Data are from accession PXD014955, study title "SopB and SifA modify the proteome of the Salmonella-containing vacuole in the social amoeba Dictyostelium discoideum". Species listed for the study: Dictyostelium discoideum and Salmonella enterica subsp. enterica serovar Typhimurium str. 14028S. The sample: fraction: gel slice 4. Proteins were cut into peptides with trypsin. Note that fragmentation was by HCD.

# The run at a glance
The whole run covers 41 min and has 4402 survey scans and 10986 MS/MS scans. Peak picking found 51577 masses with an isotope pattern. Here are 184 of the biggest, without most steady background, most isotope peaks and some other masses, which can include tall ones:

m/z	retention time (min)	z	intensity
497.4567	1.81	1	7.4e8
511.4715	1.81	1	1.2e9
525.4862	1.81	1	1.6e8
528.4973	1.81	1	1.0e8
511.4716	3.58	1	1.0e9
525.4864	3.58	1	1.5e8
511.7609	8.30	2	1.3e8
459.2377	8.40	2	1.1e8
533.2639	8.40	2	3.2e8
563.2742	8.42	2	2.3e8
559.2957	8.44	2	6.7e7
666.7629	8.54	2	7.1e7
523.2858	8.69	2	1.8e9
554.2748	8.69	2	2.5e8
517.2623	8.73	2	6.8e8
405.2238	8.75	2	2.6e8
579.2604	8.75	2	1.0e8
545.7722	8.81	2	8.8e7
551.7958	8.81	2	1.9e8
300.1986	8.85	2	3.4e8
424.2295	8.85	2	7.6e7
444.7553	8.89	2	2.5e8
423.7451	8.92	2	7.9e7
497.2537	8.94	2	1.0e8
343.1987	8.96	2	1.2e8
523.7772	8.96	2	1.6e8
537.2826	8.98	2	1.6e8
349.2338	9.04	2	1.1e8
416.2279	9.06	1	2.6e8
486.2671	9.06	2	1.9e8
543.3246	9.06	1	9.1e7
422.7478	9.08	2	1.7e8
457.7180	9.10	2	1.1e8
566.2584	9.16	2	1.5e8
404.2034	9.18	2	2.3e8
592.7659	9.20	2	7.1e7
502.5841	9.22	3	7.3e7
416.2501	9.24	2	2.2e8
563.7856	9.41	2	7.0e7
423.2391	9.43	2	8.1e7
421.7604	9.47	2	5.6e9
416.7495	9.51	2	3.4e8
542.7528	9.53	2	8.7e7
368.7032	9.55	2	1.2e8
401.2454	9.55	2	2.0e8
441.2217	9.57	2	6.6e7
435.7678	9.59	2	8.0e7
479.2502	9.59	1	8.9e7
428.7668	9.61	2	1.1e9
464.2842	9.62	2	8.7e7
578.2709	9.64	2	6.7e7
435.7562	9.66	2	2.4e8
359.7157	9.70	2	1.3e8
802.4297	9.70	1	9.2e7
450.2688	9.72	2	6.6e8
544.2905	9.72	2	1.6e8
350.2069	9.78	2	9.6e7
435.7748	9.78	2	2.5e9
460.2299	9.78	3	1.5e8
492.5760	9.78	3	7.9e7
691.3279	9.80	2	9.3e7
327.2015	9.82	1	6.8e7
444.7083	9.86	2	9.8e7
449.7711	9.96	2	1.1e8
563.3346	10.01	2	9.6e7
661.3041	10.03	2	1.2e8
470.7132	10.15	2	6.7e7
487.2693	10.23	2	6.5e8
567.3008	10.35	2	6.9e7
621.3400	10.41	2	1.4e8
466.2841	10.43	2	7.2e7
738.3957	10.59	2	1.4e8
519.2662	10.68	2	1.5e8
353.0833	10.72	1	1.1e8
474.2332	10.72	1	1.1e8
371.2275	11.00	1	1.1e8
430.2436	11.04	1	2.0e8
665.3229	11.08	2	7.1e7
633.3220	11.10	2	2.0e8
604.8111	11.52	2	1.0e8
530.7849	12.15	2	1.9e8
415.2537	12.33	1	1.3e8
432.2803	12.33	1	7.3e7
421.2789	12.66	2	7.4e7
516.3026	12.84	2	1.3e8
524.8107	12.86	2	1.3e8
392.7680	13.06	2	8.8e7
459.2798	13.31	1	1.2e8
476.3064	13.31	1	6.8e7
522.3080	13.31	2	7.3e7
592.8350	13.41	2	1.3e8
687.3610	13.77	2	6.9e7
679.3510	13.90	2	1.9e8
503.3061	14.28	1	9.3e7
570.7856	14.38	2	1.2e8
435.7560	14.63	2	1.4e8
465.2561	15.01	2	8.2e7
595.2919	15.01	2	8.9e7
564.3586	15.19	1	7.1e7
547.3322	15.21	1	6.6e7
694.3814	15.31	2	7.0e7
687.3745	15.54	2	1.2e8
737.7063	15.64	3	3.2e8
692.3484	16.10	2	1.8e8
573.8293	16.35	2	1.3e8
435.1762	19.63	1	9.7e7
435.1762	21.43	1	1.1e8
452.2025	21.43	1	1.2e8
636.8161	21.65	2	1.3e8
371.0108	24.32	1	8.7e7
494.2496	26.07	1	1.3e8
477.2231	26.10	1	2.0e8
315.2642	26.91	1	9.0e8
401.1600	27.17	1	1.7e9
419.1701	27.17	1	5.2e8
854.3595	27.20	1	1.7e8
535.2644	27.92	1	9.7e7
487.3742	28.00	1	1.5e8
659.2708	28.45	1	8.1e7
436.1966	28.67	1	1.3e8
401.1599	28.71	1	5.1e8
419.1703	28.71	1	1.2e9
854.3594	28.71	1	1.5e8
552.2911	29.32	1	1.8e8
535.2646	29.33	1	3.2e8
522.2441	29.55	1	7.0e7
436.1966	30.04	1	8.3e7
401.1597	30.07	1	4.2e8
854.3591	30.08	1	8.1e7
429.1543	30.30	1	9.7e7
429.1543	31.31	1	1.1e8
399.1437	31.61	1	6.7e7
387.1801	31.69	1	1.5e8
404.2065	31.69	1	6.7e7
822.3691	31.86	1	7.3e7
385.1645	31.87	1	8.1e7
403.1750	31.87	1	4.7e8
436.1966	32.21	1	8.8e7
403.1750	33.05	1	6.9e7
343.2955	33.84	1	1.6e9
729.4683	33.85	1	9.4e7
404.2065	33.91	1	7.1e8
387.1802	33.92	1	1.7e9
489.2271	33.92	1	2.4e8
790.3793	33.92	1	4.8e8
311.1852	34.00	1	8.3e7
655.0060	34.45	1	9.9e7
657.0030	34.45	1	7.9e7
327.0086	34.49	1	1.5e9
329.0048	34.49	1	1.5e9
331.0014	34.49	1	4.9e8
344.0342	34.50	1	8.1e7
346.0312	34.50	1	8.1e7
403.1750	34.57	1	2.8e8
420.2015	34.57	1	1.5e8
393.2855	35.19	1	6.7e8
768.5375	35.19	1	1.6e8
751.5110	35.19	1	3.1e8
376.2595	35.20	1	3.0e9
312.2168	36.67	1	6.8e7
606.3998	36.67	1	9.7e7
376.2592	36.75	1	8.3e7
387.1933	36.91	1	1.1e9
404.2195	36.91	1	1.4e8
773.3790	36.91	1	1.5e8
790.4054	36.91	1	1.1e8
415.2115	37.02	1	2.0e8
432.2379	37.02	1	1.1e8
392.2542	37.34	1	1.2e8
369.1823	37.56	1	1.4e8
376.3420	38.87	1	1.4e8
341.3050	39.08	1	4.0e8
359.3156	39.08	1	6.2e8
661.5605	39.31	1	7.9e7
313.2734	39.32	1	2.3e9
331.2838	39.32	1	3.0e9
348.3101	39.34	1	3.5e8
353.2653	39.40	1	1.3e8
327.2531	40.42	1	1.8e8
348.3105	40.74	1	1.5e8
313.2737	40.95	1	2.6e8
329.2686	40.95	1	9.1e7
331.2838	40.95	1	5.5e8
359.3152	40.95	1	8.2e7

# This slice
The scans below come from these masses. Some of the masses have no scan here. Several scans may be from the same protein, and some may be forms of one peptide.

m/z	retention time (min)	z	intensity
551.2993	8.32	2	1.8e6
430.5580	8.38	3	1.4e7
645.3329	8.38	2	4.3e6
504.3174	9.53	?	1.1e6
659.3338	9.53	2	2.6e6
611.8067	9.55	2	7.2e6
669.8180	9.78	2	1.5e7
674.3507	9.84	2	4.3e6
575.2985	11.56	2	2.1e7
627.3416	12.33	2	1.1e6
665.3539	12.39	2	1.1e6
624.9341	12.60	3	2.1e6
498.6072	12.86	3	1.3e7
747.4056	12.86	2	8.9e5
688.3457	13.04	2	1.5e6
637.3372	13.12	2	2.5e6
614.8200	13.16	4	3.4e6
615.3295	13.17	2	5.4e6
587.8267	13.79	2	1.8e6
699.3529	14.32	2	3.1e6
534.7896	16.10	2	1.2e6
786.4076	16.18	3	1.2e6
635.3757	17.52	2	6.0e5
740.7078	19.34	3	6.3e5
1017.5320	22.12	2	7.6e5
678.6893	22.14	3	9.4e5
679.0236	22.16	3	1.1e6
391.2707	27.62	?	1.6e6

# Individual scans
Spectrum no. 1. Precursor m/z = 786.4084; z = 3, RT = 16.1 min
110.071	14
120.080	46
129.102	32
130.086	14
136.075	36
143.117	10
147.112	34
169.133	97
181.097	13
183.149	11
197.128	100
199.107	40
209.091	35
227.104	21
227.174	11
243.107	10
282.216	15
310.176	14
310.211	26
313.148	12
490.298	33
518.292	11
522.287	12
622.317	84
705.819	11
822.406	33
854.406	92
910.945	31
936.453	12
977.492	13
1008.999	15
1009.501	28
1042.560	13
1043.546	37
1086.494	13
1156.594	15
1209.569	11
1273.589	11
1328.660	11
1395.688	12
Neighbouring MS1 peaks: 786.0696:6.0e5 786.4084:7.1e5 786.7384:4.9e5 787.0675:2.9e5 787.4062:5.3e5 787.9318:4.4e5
Rank 1: EPIPVIPTVHYNM(ox)GGIPTNYK as its M+1 isotope
Probability: 90%
Ion assignments: imm. H at 110.071, y1-H2O at 129.102, y1-NH3 at 130.086, imm. Y at 136.075, y1 at 147.112, internal-PV-CO at 169.133, internal-PV at 197.128, a2 at 199.107, b2-H2O at 209.091, b2 at 227.104, y2 at 310.176, internal-IPV at 310.211, internal-PTN at 313.148, b5-H2O at 518.292, y5 at 622.317, y12^2 at 705.819, y15-CH4SO^2 at 822.406, y15^2 at 854.406, y16^2 at 910.945, y18^2 at 1008.999, y18^2 M+1 at 1009.501, y11 at 1273.589

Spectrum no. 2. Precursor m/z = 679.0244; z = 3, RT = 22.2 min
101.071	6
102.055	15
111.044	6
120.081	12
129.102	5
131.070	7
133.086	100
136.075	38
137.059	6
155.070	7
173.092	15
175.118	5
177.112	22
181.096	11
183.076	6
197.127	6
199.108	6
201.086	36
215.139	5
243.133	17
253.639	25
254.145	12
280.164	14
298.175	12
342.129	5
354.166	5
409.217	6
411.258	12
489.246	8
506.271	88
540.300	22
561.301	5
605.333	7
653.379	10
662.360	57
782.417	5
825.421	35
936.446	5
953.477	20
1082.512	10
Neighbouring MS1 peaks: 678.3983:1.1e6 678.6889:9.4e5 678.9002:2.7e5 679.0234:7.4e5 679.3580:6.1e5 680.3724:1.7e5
Rank 1: EAVPTVLELEQYGVPFSR as its M+1 isotope
Probability: 99%
Ion assignments: imm. Q at 101.071, a1 at 102.055, imm. F at 120.081, imm. Y at 136.075, a2 at 173.092, y1 at 175.118, internal-PT-H2O at 181.096, b2-H2O at 183.076, internal-VP at 197.127, internal-PT at 199.108, b2 at 201.086, internal-LE-CO at 215.139, internal-LE at 243.133, y4^2 at 253.639, internal-VPT-H2O at 280.164, internal-VPT at 298.175, y3 at 409.217, internal-PTVL at 411.258, y4-NH3 at 489.246, y4 at 506.271, internal-PTVLE at 540.300, y5 at 605.333, internal-PTVLEL at 653.379, y6 at 662.360, y7 at 825.421, y8-NH3 at 936.446, y8 at 953.477, y9 at 1082.512

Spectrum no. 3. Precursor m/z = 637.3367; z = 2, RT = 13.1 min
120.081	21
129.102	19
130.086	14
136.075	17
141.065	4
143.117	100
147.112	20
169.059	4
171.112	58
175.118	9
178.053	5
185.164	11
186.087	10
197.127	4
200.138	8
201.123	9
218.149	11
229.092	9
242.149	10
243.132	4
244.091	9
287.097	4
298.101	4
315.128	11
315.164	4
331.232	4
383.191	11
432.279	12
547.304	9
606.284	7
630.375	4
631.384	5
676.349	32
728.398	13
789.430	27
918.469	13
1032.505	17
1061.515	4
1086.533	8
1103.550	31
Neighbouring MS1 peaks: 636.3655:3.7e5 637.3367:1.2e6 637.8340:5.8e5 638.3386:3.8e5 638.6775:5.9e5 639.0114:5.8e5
Rank 1: AVANEIEN(deam)TLAK
Probability: 99%
Ion assignments: y1-H2O at 129.102, y1-NH3 at 130.086, a2 at 143.117, y1 at 147.112, b2 at 171.112, internal-AN at 186.087, y2-H2O at 200.138, y2-NH3 at 201.123, y2 at 218.149, b3 at 242.149, internal-EI at 243.132, internal-NE at 244.091, internal-ANE at 315.128, y3 at 331.232, y4 at 432.279, y5 at 547.304, y6 at 676.349, y7 at 789.430, y8 at 918.469, y10-NH3 at 1086.533, y10 at 1103.550

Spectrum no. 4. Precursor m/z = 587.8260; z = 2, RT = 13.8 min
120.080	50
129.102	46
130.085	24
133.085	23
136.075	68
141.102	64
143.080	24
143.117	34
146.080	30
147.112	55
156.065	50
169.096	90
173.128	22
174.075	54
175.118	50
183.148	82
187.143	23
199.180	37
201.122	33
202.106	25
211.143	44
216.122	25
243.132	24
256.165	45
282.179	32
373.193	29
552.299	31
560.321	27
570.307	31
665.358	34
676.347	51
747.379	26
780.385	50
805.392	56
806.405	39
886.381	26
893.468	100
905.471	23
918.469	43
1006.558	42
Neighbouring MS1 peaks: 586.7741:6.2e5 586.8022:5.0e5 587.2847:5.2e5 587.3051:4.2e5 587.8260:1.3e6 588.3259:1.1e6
Rank 1: APILDINQYK
Probability: 98%
Ion assignments: y1-H2O at 129.102, y1-NH3 at 130.085, imm. Y at 136.075, a2 at 141.102, y1 at 147.112, b2 at 169.096, b3 at 282.179, y5 at 665.358, y6 at 780.385, y7 at 893.468, y8 at 1006.558

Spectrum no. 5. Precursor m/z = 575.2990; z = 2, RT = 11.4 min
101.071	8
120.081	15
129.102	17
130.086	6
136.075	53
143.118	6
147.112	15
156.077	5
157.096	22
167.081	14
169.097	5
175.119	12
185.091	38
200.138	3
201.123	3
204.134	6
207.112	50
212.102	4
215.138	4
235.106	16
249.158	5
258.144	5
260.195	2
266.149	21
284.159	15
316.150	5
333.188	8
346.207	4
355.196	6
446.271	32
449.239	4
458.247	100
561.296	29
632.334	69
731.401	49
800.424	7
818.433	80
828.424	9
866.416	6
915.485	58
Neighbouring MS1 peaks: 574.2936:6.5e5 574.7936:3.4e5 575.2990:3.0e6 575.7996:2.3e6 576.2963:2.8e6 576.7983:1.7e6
Rank 1: YAPSVADLASR
Probability: 99%
Ion assignments: imm. Y at 136.075, internal-PS-CO at 157.096, internal-PS-H2O at 167.081, internal-AP at 169.097, y1 at 175.119, internal-PS at 185.091, a2 at 207.112, b2 at 235.106, internal-SVA at 258.144, internal-PSV-H2O at 266.149, internal-PSV at 284.159, y3 at 333.188, internal-APSV at 355.196, y4 at 446.271, y9-H2O^2 at 449.239, y9^2 at 458.247, y5 at 561.296, y6 at 632.334, y7 at 731.401, y8-H2O at 800.424, y8 at 818.433, y9 at 915.485

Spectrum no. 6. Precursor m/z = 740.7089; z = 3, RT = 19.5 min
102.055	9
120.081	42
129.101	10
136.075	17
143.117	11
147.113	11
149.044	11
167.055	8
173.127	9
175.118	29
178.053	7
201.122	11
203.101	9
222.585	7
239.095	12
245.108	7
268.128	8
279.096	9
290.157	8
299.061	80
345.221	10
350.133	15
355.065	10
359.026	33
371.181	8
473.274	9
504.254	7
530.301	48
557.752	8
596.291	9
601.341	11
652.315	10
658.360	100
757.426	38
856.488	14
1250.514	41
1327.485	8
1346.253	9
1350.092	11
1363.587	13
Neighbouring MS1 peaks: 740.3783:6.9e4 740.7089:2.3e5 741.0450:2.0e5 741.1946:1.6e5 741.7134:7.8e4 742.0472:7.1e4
Rank 1: DYAVVDHTYDAIVVGAGGAGLR as its M+1 isotope
Probability: 99%
Ion assignments: imm. Y at 136.075, y1 at 175.118, b2 at 279.096, y3 at 345.221, b3 at 350.133, y5 at 473.274, y6 at 530.301, y7 at 601.341, y8 at 658.360, y9 at 757.426, y10 at 856.488, b11 at 1250.514, b12 at 1363.587

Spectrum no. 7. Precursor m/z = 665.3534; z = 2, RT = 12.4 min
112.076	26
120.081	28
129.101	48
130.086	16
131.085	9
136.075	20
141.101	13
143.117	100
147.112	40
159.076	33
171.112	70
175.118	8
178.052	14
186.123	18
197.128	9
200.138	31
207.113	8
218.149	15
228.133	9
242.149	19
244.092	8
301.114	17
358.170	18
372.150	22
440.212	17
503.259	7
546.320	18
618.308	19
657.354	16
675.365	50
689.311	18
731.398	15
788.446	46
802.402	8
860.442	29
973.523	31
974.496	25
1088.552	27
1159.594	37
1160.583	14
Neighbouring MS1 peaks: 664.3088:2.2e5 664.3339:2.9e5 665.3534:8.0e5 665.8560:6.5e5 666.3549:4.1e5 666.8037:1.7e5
Relative to scan 3, the neutral mass is about 56.03 Da heavier. The peaks in common include scan 3's b2, b3, y1 and y2. Shifted by that mass: scan 3's y10 to 1159.594.
Rank 1: AVANE(cam)IENTLAK
Probability: 75%
Ion assignments: y1-H2O at 129.101, y1-NH3 at 130.086, a2 at 143.117, y1 at 147.112, b2 at 171.112, y2-H2O at 200.138, y2 at 218.149, b3 at 242.149, internal-EN at 244.092, internal-NE(cam) at 301.114, internal-ANE(cam) at 372.150, y5 at 546.320, y6-H2O at 657.354, y6 at 675.365, y7 at 788.446, y9 at 1088.552, y10 at 1159.594

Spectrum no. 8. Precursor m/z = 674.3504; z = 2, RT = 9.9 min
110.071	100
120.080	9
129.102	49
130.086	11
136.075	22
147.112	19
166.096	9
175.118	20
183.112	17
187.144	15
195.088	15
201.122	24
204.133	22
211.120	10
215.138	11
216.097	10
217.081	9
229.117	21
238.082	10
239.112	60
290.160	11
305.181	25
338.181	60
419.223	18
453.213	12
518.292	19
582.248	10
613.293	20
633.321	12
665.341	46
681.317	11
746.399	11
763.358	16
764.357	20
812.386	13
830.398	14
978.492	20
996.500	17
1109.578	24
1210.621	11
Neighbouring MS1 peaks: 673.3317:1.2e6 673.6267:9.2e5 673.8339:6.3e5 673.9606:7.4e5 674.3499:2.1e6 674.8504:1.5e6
Rank 1: HTLSYLDVNTGK
Probability: 99%
Ion assignments: imm. H at 110.071, y1-H2O at 129.102, y1-NH3 at 130.086, imm. Y at 136.075, y1 at 147.112, internal-LS-H2O at 183.112, internal-TL-CO at 187.144, internal-LS at 201.122, y2 at 204.133, a2 at 211.120, internal-TL at 215.138, internal-NT at 216.097, internal-LD at 229.117, b2 at 239.112, y3 at 305.181, y4 at 419.223, y5 at 518.292, y6 at 633.321, precursor-H2O^2 at 665.341, y7 at 746.399, b7-H2O at 812.386, b7 at 830.398, y9-H2O at 978.492, y9 at 996.500, y10 at 1109.578, y11 at 1210.621

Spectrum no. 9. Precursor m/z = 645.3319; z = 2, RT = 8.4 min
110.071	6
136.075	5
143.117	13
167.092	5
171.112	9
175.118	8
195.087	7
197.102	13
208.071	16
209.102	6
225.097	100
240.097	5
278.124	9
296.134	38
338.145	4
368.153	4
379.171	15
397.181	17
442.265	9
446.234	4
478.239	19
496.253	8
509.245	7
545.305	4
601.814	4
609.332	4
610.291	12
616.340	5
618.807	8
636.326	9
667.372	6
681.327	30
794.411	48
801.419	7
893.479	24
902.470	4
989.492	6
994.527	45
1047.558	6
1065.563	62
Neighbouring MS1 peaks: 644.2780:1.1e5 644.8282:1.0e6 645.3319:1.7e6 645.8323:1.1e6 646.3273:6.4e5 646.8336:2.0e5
Rank 1: SHATVIATGGYGR
Probability: 99%
Ion assignments: imm. H at 110.071, imm. Y at 136.075, y1 at 175.118, a2 at 197.102, internal-HA at 209.102, b2 at 225.097, b3-H2O at 278.124, b3 at 296.134, b4-H2O at 379.171, b4 at 397.181, b5-H2O at 478.239, b5 at 496.253, y5 at 509.245, y12^2 at 601.814, b6 at 609.332, y6 at 610.291, precursor-H2O^2 at 636.326, y7 at 681.327, y8 at 794.411, y9 at 893.479, y10 at 994.527, y11-H2O at 1047.558, y11 at 1065.563

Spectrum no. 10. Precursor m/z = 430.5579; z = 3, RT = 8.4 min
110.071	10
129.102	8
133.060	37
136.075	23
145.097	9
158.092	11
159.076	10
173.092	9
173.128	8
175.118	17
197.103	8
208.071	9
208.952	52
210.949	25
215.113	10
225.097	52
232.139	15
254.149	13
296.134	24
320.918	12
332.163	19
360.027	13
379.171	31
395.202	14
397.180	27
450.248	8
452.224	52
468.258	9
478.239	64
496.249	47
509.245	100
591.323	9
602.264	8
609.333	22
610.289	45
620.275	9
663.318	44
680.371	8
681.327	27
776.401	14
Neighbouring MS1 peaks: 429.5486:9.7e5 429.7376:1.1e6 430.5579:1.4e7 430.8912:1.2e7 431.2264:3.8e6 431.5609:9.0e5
The same neutral mass as scan 9, in a different charge state and at about the same time. Recurring here: scan 9's b3, b4, b5, b6, y1, y5, y6 and y7.
Rank 1: SHATVIATGGYGR
Probability: 99%
Ion assignments: imm. H at 110.071, imm. Y at 136.075, internal-AT-CO at 145.097, y1-NH3 at 158.092, internal-TG at 159.076, internal-AT at 173.092, y1 at 175.118, a2 at 197.103, y2-NH3 at 215.113, b2 at 225.097, y2 at 232.139, b3 at 296.134, y7-H2O^2 at 332.163, b4-H2O at 379.171, y3 at 395.202, b4 at 397.180, y4 at 452.224, a5 at 468.258, b5-H2O at 478.239, b5 at 496.249, y5 at 509.245, b6-H2O at 591.323, b6 at 609.333, y6 at 610.289, y7-H2O at 663.318, b7 at 680.371, y7 at 681.327, y8-H2O at 776.401

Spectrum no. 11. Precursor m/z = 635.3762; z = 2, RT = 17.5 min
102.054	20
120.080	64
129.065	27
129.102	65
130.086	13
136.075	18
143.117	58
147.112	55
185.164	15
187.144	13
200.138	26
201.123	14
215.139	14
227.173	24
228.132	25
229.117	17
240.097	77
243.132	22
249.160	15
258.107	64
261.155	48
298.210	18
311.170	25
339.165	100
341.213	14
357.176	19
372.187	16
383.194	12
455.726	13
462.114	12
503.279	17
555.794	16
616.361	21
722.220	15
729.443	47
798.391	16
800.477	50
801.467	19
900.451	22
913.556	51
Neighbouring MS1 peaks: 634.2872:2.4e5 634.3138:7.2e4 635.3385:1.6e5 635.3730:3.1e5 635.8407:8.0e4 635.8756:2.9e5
Rank 1: EQVLALIIENK
Probability: 98%
Ion assignments: a1 at 102.054, y1-H2O at 129.102, y1-NH3 at 130.086, y1 at 147.112, internal-QV-CO at 200.138, internal-IE-CO at 215.139, internal-LI at 227.173, internal-QV at 228.132, b2-H2O at 240.097, internal-IE at 243.132, b2 at 258.107, y2 at 261.155, internal-LAL at 298.210, b3-H2O at 339.165, internal-QVL at 341.213, b3 at 357.176, y3-H2O at 372.187, y4 at 503.279, y5 at 616.361, y6 at 729.443, y7 at 800.477, y8 at 913.556

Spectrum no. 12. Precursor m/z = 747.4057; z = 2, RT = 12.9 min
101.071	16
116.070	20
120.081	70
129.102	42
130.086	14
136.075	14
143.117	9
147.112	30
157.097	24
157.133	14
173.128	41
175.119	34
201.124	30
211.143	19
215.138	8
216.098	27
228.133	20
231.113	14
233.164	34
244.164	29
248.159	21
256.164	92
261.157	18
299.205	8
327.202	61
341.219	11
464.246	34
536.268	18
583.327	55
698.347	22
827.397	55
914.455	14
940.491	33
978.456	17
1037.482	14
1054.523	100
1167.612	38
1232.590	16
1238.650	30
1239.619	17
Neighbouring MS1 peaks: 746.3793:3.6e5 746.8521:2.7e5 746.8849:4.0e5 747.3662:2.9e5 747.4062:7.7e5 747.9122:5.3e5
Rank 1: GVVAINLEDGTIHR
Probability: 99%
Ion assignments: a2 at 129.102, b2 at 157.097, y1 at 175.119, internal-TI at 215.138, internal-IN at 228.133, b3 at 256.164, a4 at 299.205, b4 at 327.202, internal-INL at 341.219, y5 at 583.327, y7 at 827.397, y8 at 940.491, y9 at 1054.523, y10 at 1167.612, y11 at 1238.650

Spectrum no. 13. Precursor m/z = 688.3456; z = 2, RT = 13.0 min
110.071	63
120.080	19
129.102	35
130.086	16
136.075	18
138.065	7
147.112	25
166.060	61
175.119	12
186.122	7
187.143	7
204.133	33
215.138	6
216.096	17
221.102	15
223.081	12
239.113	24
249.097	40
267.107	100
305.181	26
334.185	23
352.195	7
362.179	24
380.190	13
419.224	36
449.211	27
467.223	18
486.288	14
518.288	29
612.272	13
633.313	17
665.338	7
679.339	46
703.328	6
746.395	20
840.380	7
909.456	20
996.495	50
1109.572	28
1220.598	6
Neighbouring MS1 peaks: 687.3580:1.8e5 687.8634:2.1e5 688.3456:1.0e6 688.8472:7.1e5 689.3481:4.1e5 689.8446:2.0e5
Compared with scan 8, the neutral mass is about 27.99 Da heavier. The peaks in common include that scan's y2, y3, y4, y5, y6, y7, y9 and y10. Moved by the same mass: scan 8's b2 to 267.107.
Rank 1: (fo)-HTLSYLDVNTGK
Probability: 90%
Ion assignments: imm. H at 110.071, y1-H2O at 129.102, y1-NH3 at 130.086, imm. Y at 136.075, a1 at 138.065, y1 at 147.112, b1 at 166.060, y2-H2O at 186.122, internal-TL-CO at 187.143, y2 at 204.133, internal-TL at 215.138, internal-NT at 216.096, a2 at 239.113, b2-H2O at 249.097, b2 at 267.107, y3 at 305.181, a3 at 352.195, b3-H2O at 362.179, b3 at 380.190, y4 at 419.224, b4-H2O at 449.211, b4 at 467.223, y5 at 518.288, b5-H2O at 612.272, y6 at 633.313, precursor-H2O^2 at 679.339, y7 at 746.395, b7-H2O at 840.380, y8 at 909.456, y9 at 996.495, y10 at 1109.572

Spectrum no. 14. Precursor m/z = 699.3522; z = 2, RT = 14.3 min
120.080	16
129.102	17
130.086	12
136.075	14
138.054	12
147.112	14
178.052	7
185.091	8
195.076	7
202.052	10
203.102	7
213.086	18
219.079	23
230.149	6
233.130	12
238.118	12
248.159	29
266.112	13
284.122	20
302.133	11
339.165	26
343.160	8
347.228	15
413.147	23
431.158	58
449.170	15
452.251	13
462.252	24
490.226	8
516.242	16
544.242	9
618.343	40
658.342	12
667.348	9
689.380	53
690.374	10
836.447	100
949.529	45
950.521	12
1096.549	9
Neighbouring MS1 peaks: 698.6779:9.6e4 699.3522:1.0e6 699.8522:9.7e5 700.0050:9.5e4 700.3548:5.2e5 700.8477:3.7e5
Rank 1: ETAM(ox)IFAGVDVTK
Probability: 99%
Ion assignments: imm. F at 120.080, y1-H2O at 129.102, y1-NH3 at 130.086, y1 at 147.112, a2 at 203.102, b2-H2O at 213.086, internal-AM(ox) at 219.079, y2-H2O at 230.149, y2 at 248.159, b3-H2O at 284.122, b3 at 302.133, internal-AGVD at 343.160, y3 at 347.228, b4-H2O at 431.158, b4 at 449.170, y4 at 462.252, b5-H2O at 544.242, y6 at 618.343, precursor-CH4SO^2 at 667.348, y7 at 689.380, y8 at 836.447, y9 at 949.529

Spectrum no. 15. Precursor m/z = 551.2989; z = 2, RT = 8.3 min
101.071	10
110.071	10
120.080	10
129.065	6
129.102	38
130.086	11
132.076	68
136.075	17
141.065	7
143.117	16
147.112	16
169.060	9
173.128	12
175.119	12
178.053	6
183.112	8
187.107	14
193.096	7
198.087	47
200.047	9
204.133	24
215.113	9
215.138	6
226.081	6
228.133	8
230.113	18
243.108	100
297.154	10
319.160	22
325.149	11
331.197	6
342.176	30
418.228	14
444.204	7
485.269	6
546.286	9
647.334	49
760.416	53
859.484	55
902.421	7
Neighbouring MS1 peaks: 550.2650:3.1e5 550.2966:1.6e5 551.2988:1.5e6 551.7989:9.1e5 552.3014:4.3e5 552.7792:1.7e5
Rank 1: (cam)-GQVITQVDGK
Probability: 65%
Ion assignments: imm. Q at 101.071, y1-H2O at 129.102, y1-NH3 at 130.086, y1 at 147.112, y2-NH3 at 187.107, y2 at 204.133, a2 at 215.113, internal-IT at 215.138, b2-NH3 at 226.081, internal-QV at 228.133, internal-TQ at 230.113, b2 at 243.108, y3 at 319.160, b3-NH3 at 325.149, b3 at 342.176, y4 at 418.228, internal-TQVD at 444.204, y9-H2O^2 at 485.269, y5 at 546.286, y6 at 647.334, y7 at 760.416, y8 at 859.484

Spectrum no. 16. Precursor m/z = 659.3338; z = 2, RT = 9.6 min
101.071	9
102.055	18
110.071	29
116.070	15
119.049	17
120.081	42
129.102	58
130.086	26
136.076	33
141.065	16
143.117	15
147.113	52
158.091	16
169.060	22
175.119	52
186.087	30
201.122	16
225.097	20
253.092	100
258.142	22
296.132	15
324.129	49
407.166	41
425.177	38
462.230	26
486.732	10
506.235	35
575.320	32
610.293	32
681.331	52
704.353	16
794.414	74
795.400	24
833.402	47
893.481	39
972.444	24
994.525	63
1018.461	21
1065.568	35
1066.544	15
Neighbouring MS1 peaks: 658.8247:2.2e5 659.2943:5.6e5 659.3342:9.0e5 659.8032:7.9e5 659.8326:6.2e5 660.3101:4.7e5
Relative to scan 10, this peptide measures about 28.00 Da heavier. The peaks in common include scan 10's y1, y6 and y7. Shifted by that mass: scan 10's b2 to 253.092, b3 to 324.129, b4 to 425.177.
Rank 1: (fo)-SHATVIATGGYGR
Probability: 85%
Ion assignments: imm. H at 110.071, imm. Y at 136.076, y1-NH3 at 158.091, y1 at 175.119, internal-TV at 201.122, a2 at 225.097, b2 at 253.092, a3 at 296.132, b3 at 324.129, b4-H2O at 407.166, b4 at 425.177, b10^2 at 462.230, b5-H2O at 506.235, y6 at 610.293, y7 at 681.331, y8 at 794.414, y9 at 893.481, y10 at 994.525, y11 at 1065.568

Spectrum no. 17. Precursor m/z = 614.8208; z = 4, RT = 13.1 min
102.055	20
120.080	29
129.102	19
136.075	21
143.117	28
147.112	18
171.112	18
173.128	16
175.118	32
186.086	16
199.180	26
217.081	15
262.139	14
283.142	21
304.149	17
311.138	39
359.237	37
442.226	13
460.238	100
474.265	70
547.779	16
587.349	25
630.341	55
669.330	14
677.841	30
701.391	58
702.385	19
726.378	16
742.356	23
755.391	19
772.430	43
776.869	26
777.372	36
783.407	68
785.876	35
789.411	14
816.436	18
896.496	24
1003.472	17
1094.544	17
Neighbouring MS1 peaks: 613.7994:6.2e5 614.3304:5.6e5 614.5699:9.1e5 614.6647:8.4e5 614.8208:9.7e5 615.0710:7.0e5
Rank 1: DTPHKPLPPNAGEESIANIDAIR as its M+1 isotope
Probability: 99%
Ion assignments: imm. E at 102.055, y1 at 175.118, internal-NA at 186.086, b2 at 217.081, y3 at 359.237, y4 at 474.265, y5 at 587.349, b13-NH3^2 at 669.330, b13^2 at 677.841, y6 at 701.391, b14^2 at 742.356, y7-NH3 at 755.391, y7 at 772.430, b15-H2O^2 at 776.869, b15-NH3^2 at 777.372, b15^2 at 785.876, b7 at 789.411

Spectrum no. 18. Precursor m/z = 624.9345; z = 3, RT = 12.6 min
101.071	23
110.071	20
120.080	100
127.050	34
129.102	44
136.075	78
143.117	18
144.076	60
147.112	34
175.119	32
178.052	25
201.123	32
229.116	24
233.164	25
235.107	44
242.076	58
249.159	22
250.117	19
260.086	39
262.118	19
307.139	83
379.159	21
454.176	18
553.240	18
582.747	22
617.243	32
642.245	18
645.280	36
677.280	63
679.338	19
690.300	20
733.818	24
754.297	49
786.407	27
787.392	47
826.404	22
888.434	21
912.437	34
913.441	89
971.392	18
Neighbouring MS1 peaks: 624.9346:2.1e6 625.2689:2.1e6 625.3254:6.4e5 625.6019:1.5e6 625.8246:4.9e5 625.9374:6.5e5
Rank 1: GSDFLGDQDAIHYM(ox)C(cam)K
Probability: 99%
Ion assignments: imm. Q at 101.071, imm. H at 110.071, imm. F at 120.080, b2-H2O at 127.050, y1-H2O at 129.102, imm. Y at 136.075, y1 at 147.112, b3-H2O at 242.076, b3 at 260.086, y2 at 307.139, y3 at 454.176, y4-CH4SO at 553.240, y4 at 617.243, y11-CH4SO^2 at 645.280, y11^2 at 677.280, y5-CH4SO at 690.300, y12^2 at 733.818, y5 at 754.297

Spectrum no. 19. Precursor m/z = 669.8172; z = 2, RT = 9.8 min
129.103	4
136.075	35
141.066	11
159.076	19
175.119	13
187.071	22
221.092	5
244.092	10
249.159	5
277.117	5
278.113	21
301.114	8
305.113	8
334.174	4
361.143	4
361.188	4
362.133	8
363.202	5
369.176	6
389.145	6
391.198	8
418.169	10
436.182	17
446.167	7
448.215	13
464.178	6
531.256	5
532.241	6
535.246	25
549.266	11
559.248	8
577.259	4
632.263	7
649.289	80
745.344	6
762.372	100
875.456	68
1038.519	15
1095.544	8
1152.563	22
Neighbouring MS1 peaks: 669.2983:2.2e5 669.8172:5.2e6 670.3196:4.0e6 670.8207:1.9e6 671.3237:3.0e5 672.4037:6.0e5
Rank 1: GEGGYLLNSSGER
Probability: 99%
Ion assignments: imm. Y at 136.075, a2 at 159.076, y1 at 175.119, b2 at 187.071, internal-GY at 221.092, b3 at 244.092, internal-GGY at 278.113, b4 at 301.114, internal-GYL at 334.174, internal-GGYL at 391.198, a5 at 436.182, b5-H2O at 446.167, y4 at 448.215, b5 at 464.178, y5 at 535.246, a6 at 549.266, b6-H2O at 559.248, b6 at 577.259, y6-NH3 at 632.263, y6 at 649.289, y7-NH3 at 745.344, y7 at 762.372, y8 at 875.456, y9 at 1038.519, y10 at 1095.544, y11 at 1152.563

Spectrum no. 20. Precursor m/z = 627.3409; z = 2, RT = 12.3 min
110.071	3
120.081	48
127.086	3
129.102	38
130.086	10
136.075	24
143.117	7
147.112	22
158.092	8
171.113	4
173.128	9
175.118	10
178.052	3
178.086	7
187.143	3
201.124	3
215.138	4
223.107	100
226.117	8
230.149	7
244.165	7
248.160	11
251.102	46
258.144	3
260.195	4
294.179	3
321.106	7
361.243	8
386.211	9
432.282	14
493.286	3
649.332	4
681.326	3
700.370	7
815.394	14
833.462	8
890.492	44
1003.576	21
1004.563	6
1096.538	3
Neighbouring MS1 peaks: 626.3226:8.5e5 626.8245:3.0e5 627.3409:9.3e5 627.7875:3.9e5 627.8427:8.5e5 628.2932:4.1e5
Rank 1: SYLGSNSIALTK
Probability: 99%
Ion assignments: y1-H2O at 129.102, y1-NH3 at 130.086, imm. Y at 136.075, internal-LG-CO at 143.117, y1 at 147.112, internal-LG at 171.113, internal-SI-CO at 173.128, internal-LT-CO at 187.143, internal-SI at 201.124, internal-LT at 215.138, a2 at 223.107, y2-H2O at 230.149, y2 at 248.160, b2 at 251.102, internal-LGS at 258.144, y3 at 361.243, y4 at 432.282, y10-H2O^2 at 493.286, y9 at 890.492, y10 at 1003.576

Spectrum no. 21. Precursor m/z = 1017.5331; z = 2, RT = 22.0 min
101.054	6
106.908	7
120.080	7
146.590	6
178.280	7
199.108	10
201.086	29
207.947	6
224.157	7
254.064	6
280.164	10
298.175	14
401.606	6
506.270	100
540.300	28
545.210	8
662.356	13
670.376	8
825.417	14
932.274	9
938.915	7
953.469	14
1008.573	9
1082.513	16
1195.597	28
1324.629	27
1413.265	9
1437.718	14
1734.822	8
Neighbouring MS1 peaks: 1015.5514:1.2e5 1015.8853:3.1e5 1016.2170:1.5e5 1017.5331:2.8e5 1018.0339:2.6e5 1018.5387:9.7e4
Rank 1: EAVPTVLELEQYGVPFSR
Probability: 99%
Ion assignments: imm. F at 120.080, internal-PT at 199.108, b2 at 201.086, internal-VPT-H2O at 280.164, internal-VPT at 298.175, y4 at 506.270, internal-PTVLE at 540.300, y6 at 662.356, y7 at 825.417, y8 at 953.469, y9 at 1082.513, y10 at 1195.597, y11 at 1324.629, y12 at 1437.718

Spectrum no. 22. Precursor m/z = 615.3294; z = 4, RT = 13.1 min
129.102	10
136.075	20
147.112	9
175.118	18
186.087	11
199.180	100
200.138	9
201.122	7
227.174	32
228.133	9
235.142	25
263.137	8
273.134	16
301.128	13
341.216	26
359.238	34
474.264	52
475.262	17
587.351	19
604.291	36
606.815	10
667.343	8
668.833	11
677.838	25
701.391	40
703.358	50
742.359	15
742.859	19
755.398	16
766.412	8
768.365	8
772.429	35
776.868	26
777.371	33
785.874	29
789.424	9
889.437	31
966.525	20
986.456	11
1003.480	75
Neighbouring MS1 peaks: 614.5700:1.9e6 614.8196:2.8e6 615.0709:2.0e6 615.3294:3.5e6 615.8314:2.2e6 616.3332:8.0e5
Rank 1: DTPHKPLPPNAGEESIANIDAIR as its M+3 isotope
Probability: 90%
Ion assignments: y1 at 175.118, y3 at 359.238, y4 at 474.264, y5 at 587.351, y11-H2O^2 at 606.815, b13-H2O^2 at 668.833, b13^2 at 677.838, y6 at 701.391, b14^2 at 742.359, b14^2 M+1 at 742.859, y7-NH3 at 755.398, y7 at 772.429, b15-H2O^2 at 776.868, b15-H2O^2 M+1 at 777.371, b15^2 at 785.874, b7 at 789.424

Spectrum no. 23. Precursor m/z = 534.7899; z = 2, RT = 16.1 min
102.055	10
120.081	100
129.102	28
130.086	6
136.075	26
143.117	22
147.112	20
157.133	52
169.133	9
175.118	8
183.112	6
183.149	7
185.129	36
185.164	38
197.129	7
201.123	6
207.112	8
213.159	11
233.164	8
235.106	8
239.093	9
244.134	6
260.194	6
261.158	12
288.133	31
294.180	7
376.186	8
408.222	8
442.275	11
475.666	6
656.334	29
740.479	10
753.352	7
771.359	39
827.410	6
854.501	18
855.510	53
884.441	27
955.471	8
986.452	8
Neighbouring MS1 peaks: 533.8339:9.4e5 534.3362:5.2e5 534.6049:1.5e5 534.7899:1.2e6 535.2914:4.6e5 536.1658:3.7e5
Rank 1: LAIDTFNFK
Probability: 99%
Ion assignments: imm. F at 120.081, y1-H2O at 129.102, y1-NH3 at 130.086, y1 at 147.112, a2 at 157.133, b2 at 185.129, y2 at 294.180, y3 at 408.222, y5 at 656.334, y6-H2O at 753.352, y6 at 771.359, y7 at 884.441, y8 at 955.471

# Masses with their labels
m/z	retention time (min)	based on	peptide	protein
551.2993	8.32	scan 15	(cam)-GQVITQVDGK (uncertain)	sdhA, if the peptide is right
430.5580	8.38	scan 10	SHATVIATGGYGR	sdhA
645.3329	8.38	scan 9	SHATVIATGGYGR	sdhA
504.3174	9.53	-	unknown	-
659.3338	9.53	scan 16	(fo)-SHATVIATGGYGR	sdhA
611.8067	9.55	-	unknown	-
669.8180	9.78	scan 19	GEGGYLLNSSGER	sdhA
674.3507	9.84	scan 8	HTLSYLDVNTGK	sdhA
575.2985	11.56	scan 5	YAPSVADLASR	sdhA
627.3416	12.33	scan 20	SYLGSNSIALTK	samkB
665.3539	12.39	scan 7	AVANE(cam)IENTLAK (uncertain)	sdhA, if the peptide is right
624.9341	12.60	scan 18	GSDFLGDQDAIHYM(ox)C(cam)K	sdhA
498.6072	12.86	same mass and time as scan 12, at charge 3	GVVAINLEDGTIHR	sdhA
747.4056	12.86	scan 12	GVVAINLEDGTIHR	sdhA
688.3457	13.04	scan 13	(fo)-HTLSYLDVNTGK	sdhA
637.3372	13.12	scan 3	AVANEIEN(deam)TLAK	sdhA
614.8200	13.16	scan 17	DTPHKPLPPNAGEESIANIDAIR as its M+1 isotope	sdhA
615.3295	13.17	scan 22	DTPHKPLPPNAGEESIANIDAIR as its M+3 isotope	sdhA
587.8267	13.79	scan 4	APILDINQYK	samkB
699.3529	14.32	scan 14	ETAM(ox)IFAGVDVTK	sdhA
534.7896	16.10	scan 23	LAIDTFNFK	ada
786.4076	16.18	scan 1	EPIPVIPTVHYNM(ox)GGIPTNYK as its M+1 isotope	sdhA
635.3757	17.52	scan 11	EQVLALIIENK	ada
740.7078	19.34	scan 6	DYAVVDHTYDAIVVGAGGAGLR as its M+1 isotope	sdhA
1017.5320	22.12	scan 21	EAVPTVLELEQYGVPFSR	sdhA
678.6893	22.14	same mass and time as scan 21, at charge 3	EAVPTVLELEQYGVPFSR	sdhA
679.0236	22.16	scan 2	EAVPTVLELEQYGVPFSR as its M+1 isotope	sdhA
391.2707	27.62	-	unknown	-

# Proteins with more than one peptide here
- Scans 1, 2, 3, 5, 6, 8, 9, 10, 12, 13, 14, 16, 17, 18, 19, 21 and 22: 12 peptides of Succinate dehydrogenase [ubiquinone] flavoprotein subunit, mitochondrial (sdhA, Q9U3X4). These scans cover residues 32-53, 107-140, 211-224, 227-239, 291-303, 308-318, 363-396, 444-478 and 587-598 of its 626 residues. Scans 7 and 15 may belong here too.
- Scans 4 and 20: 2 peptides of Probable serine/threonine-protein kinase samkB (samkB, Q54P26). These scans cover residues 13-24 and 178-187 of its 593 residues.
- Scans 11 and 23: 2 peptides of Probable adenosine deaminase (ada, Q54KF3). These scans cover residues 303-311 and 531-541 of its 772 residues.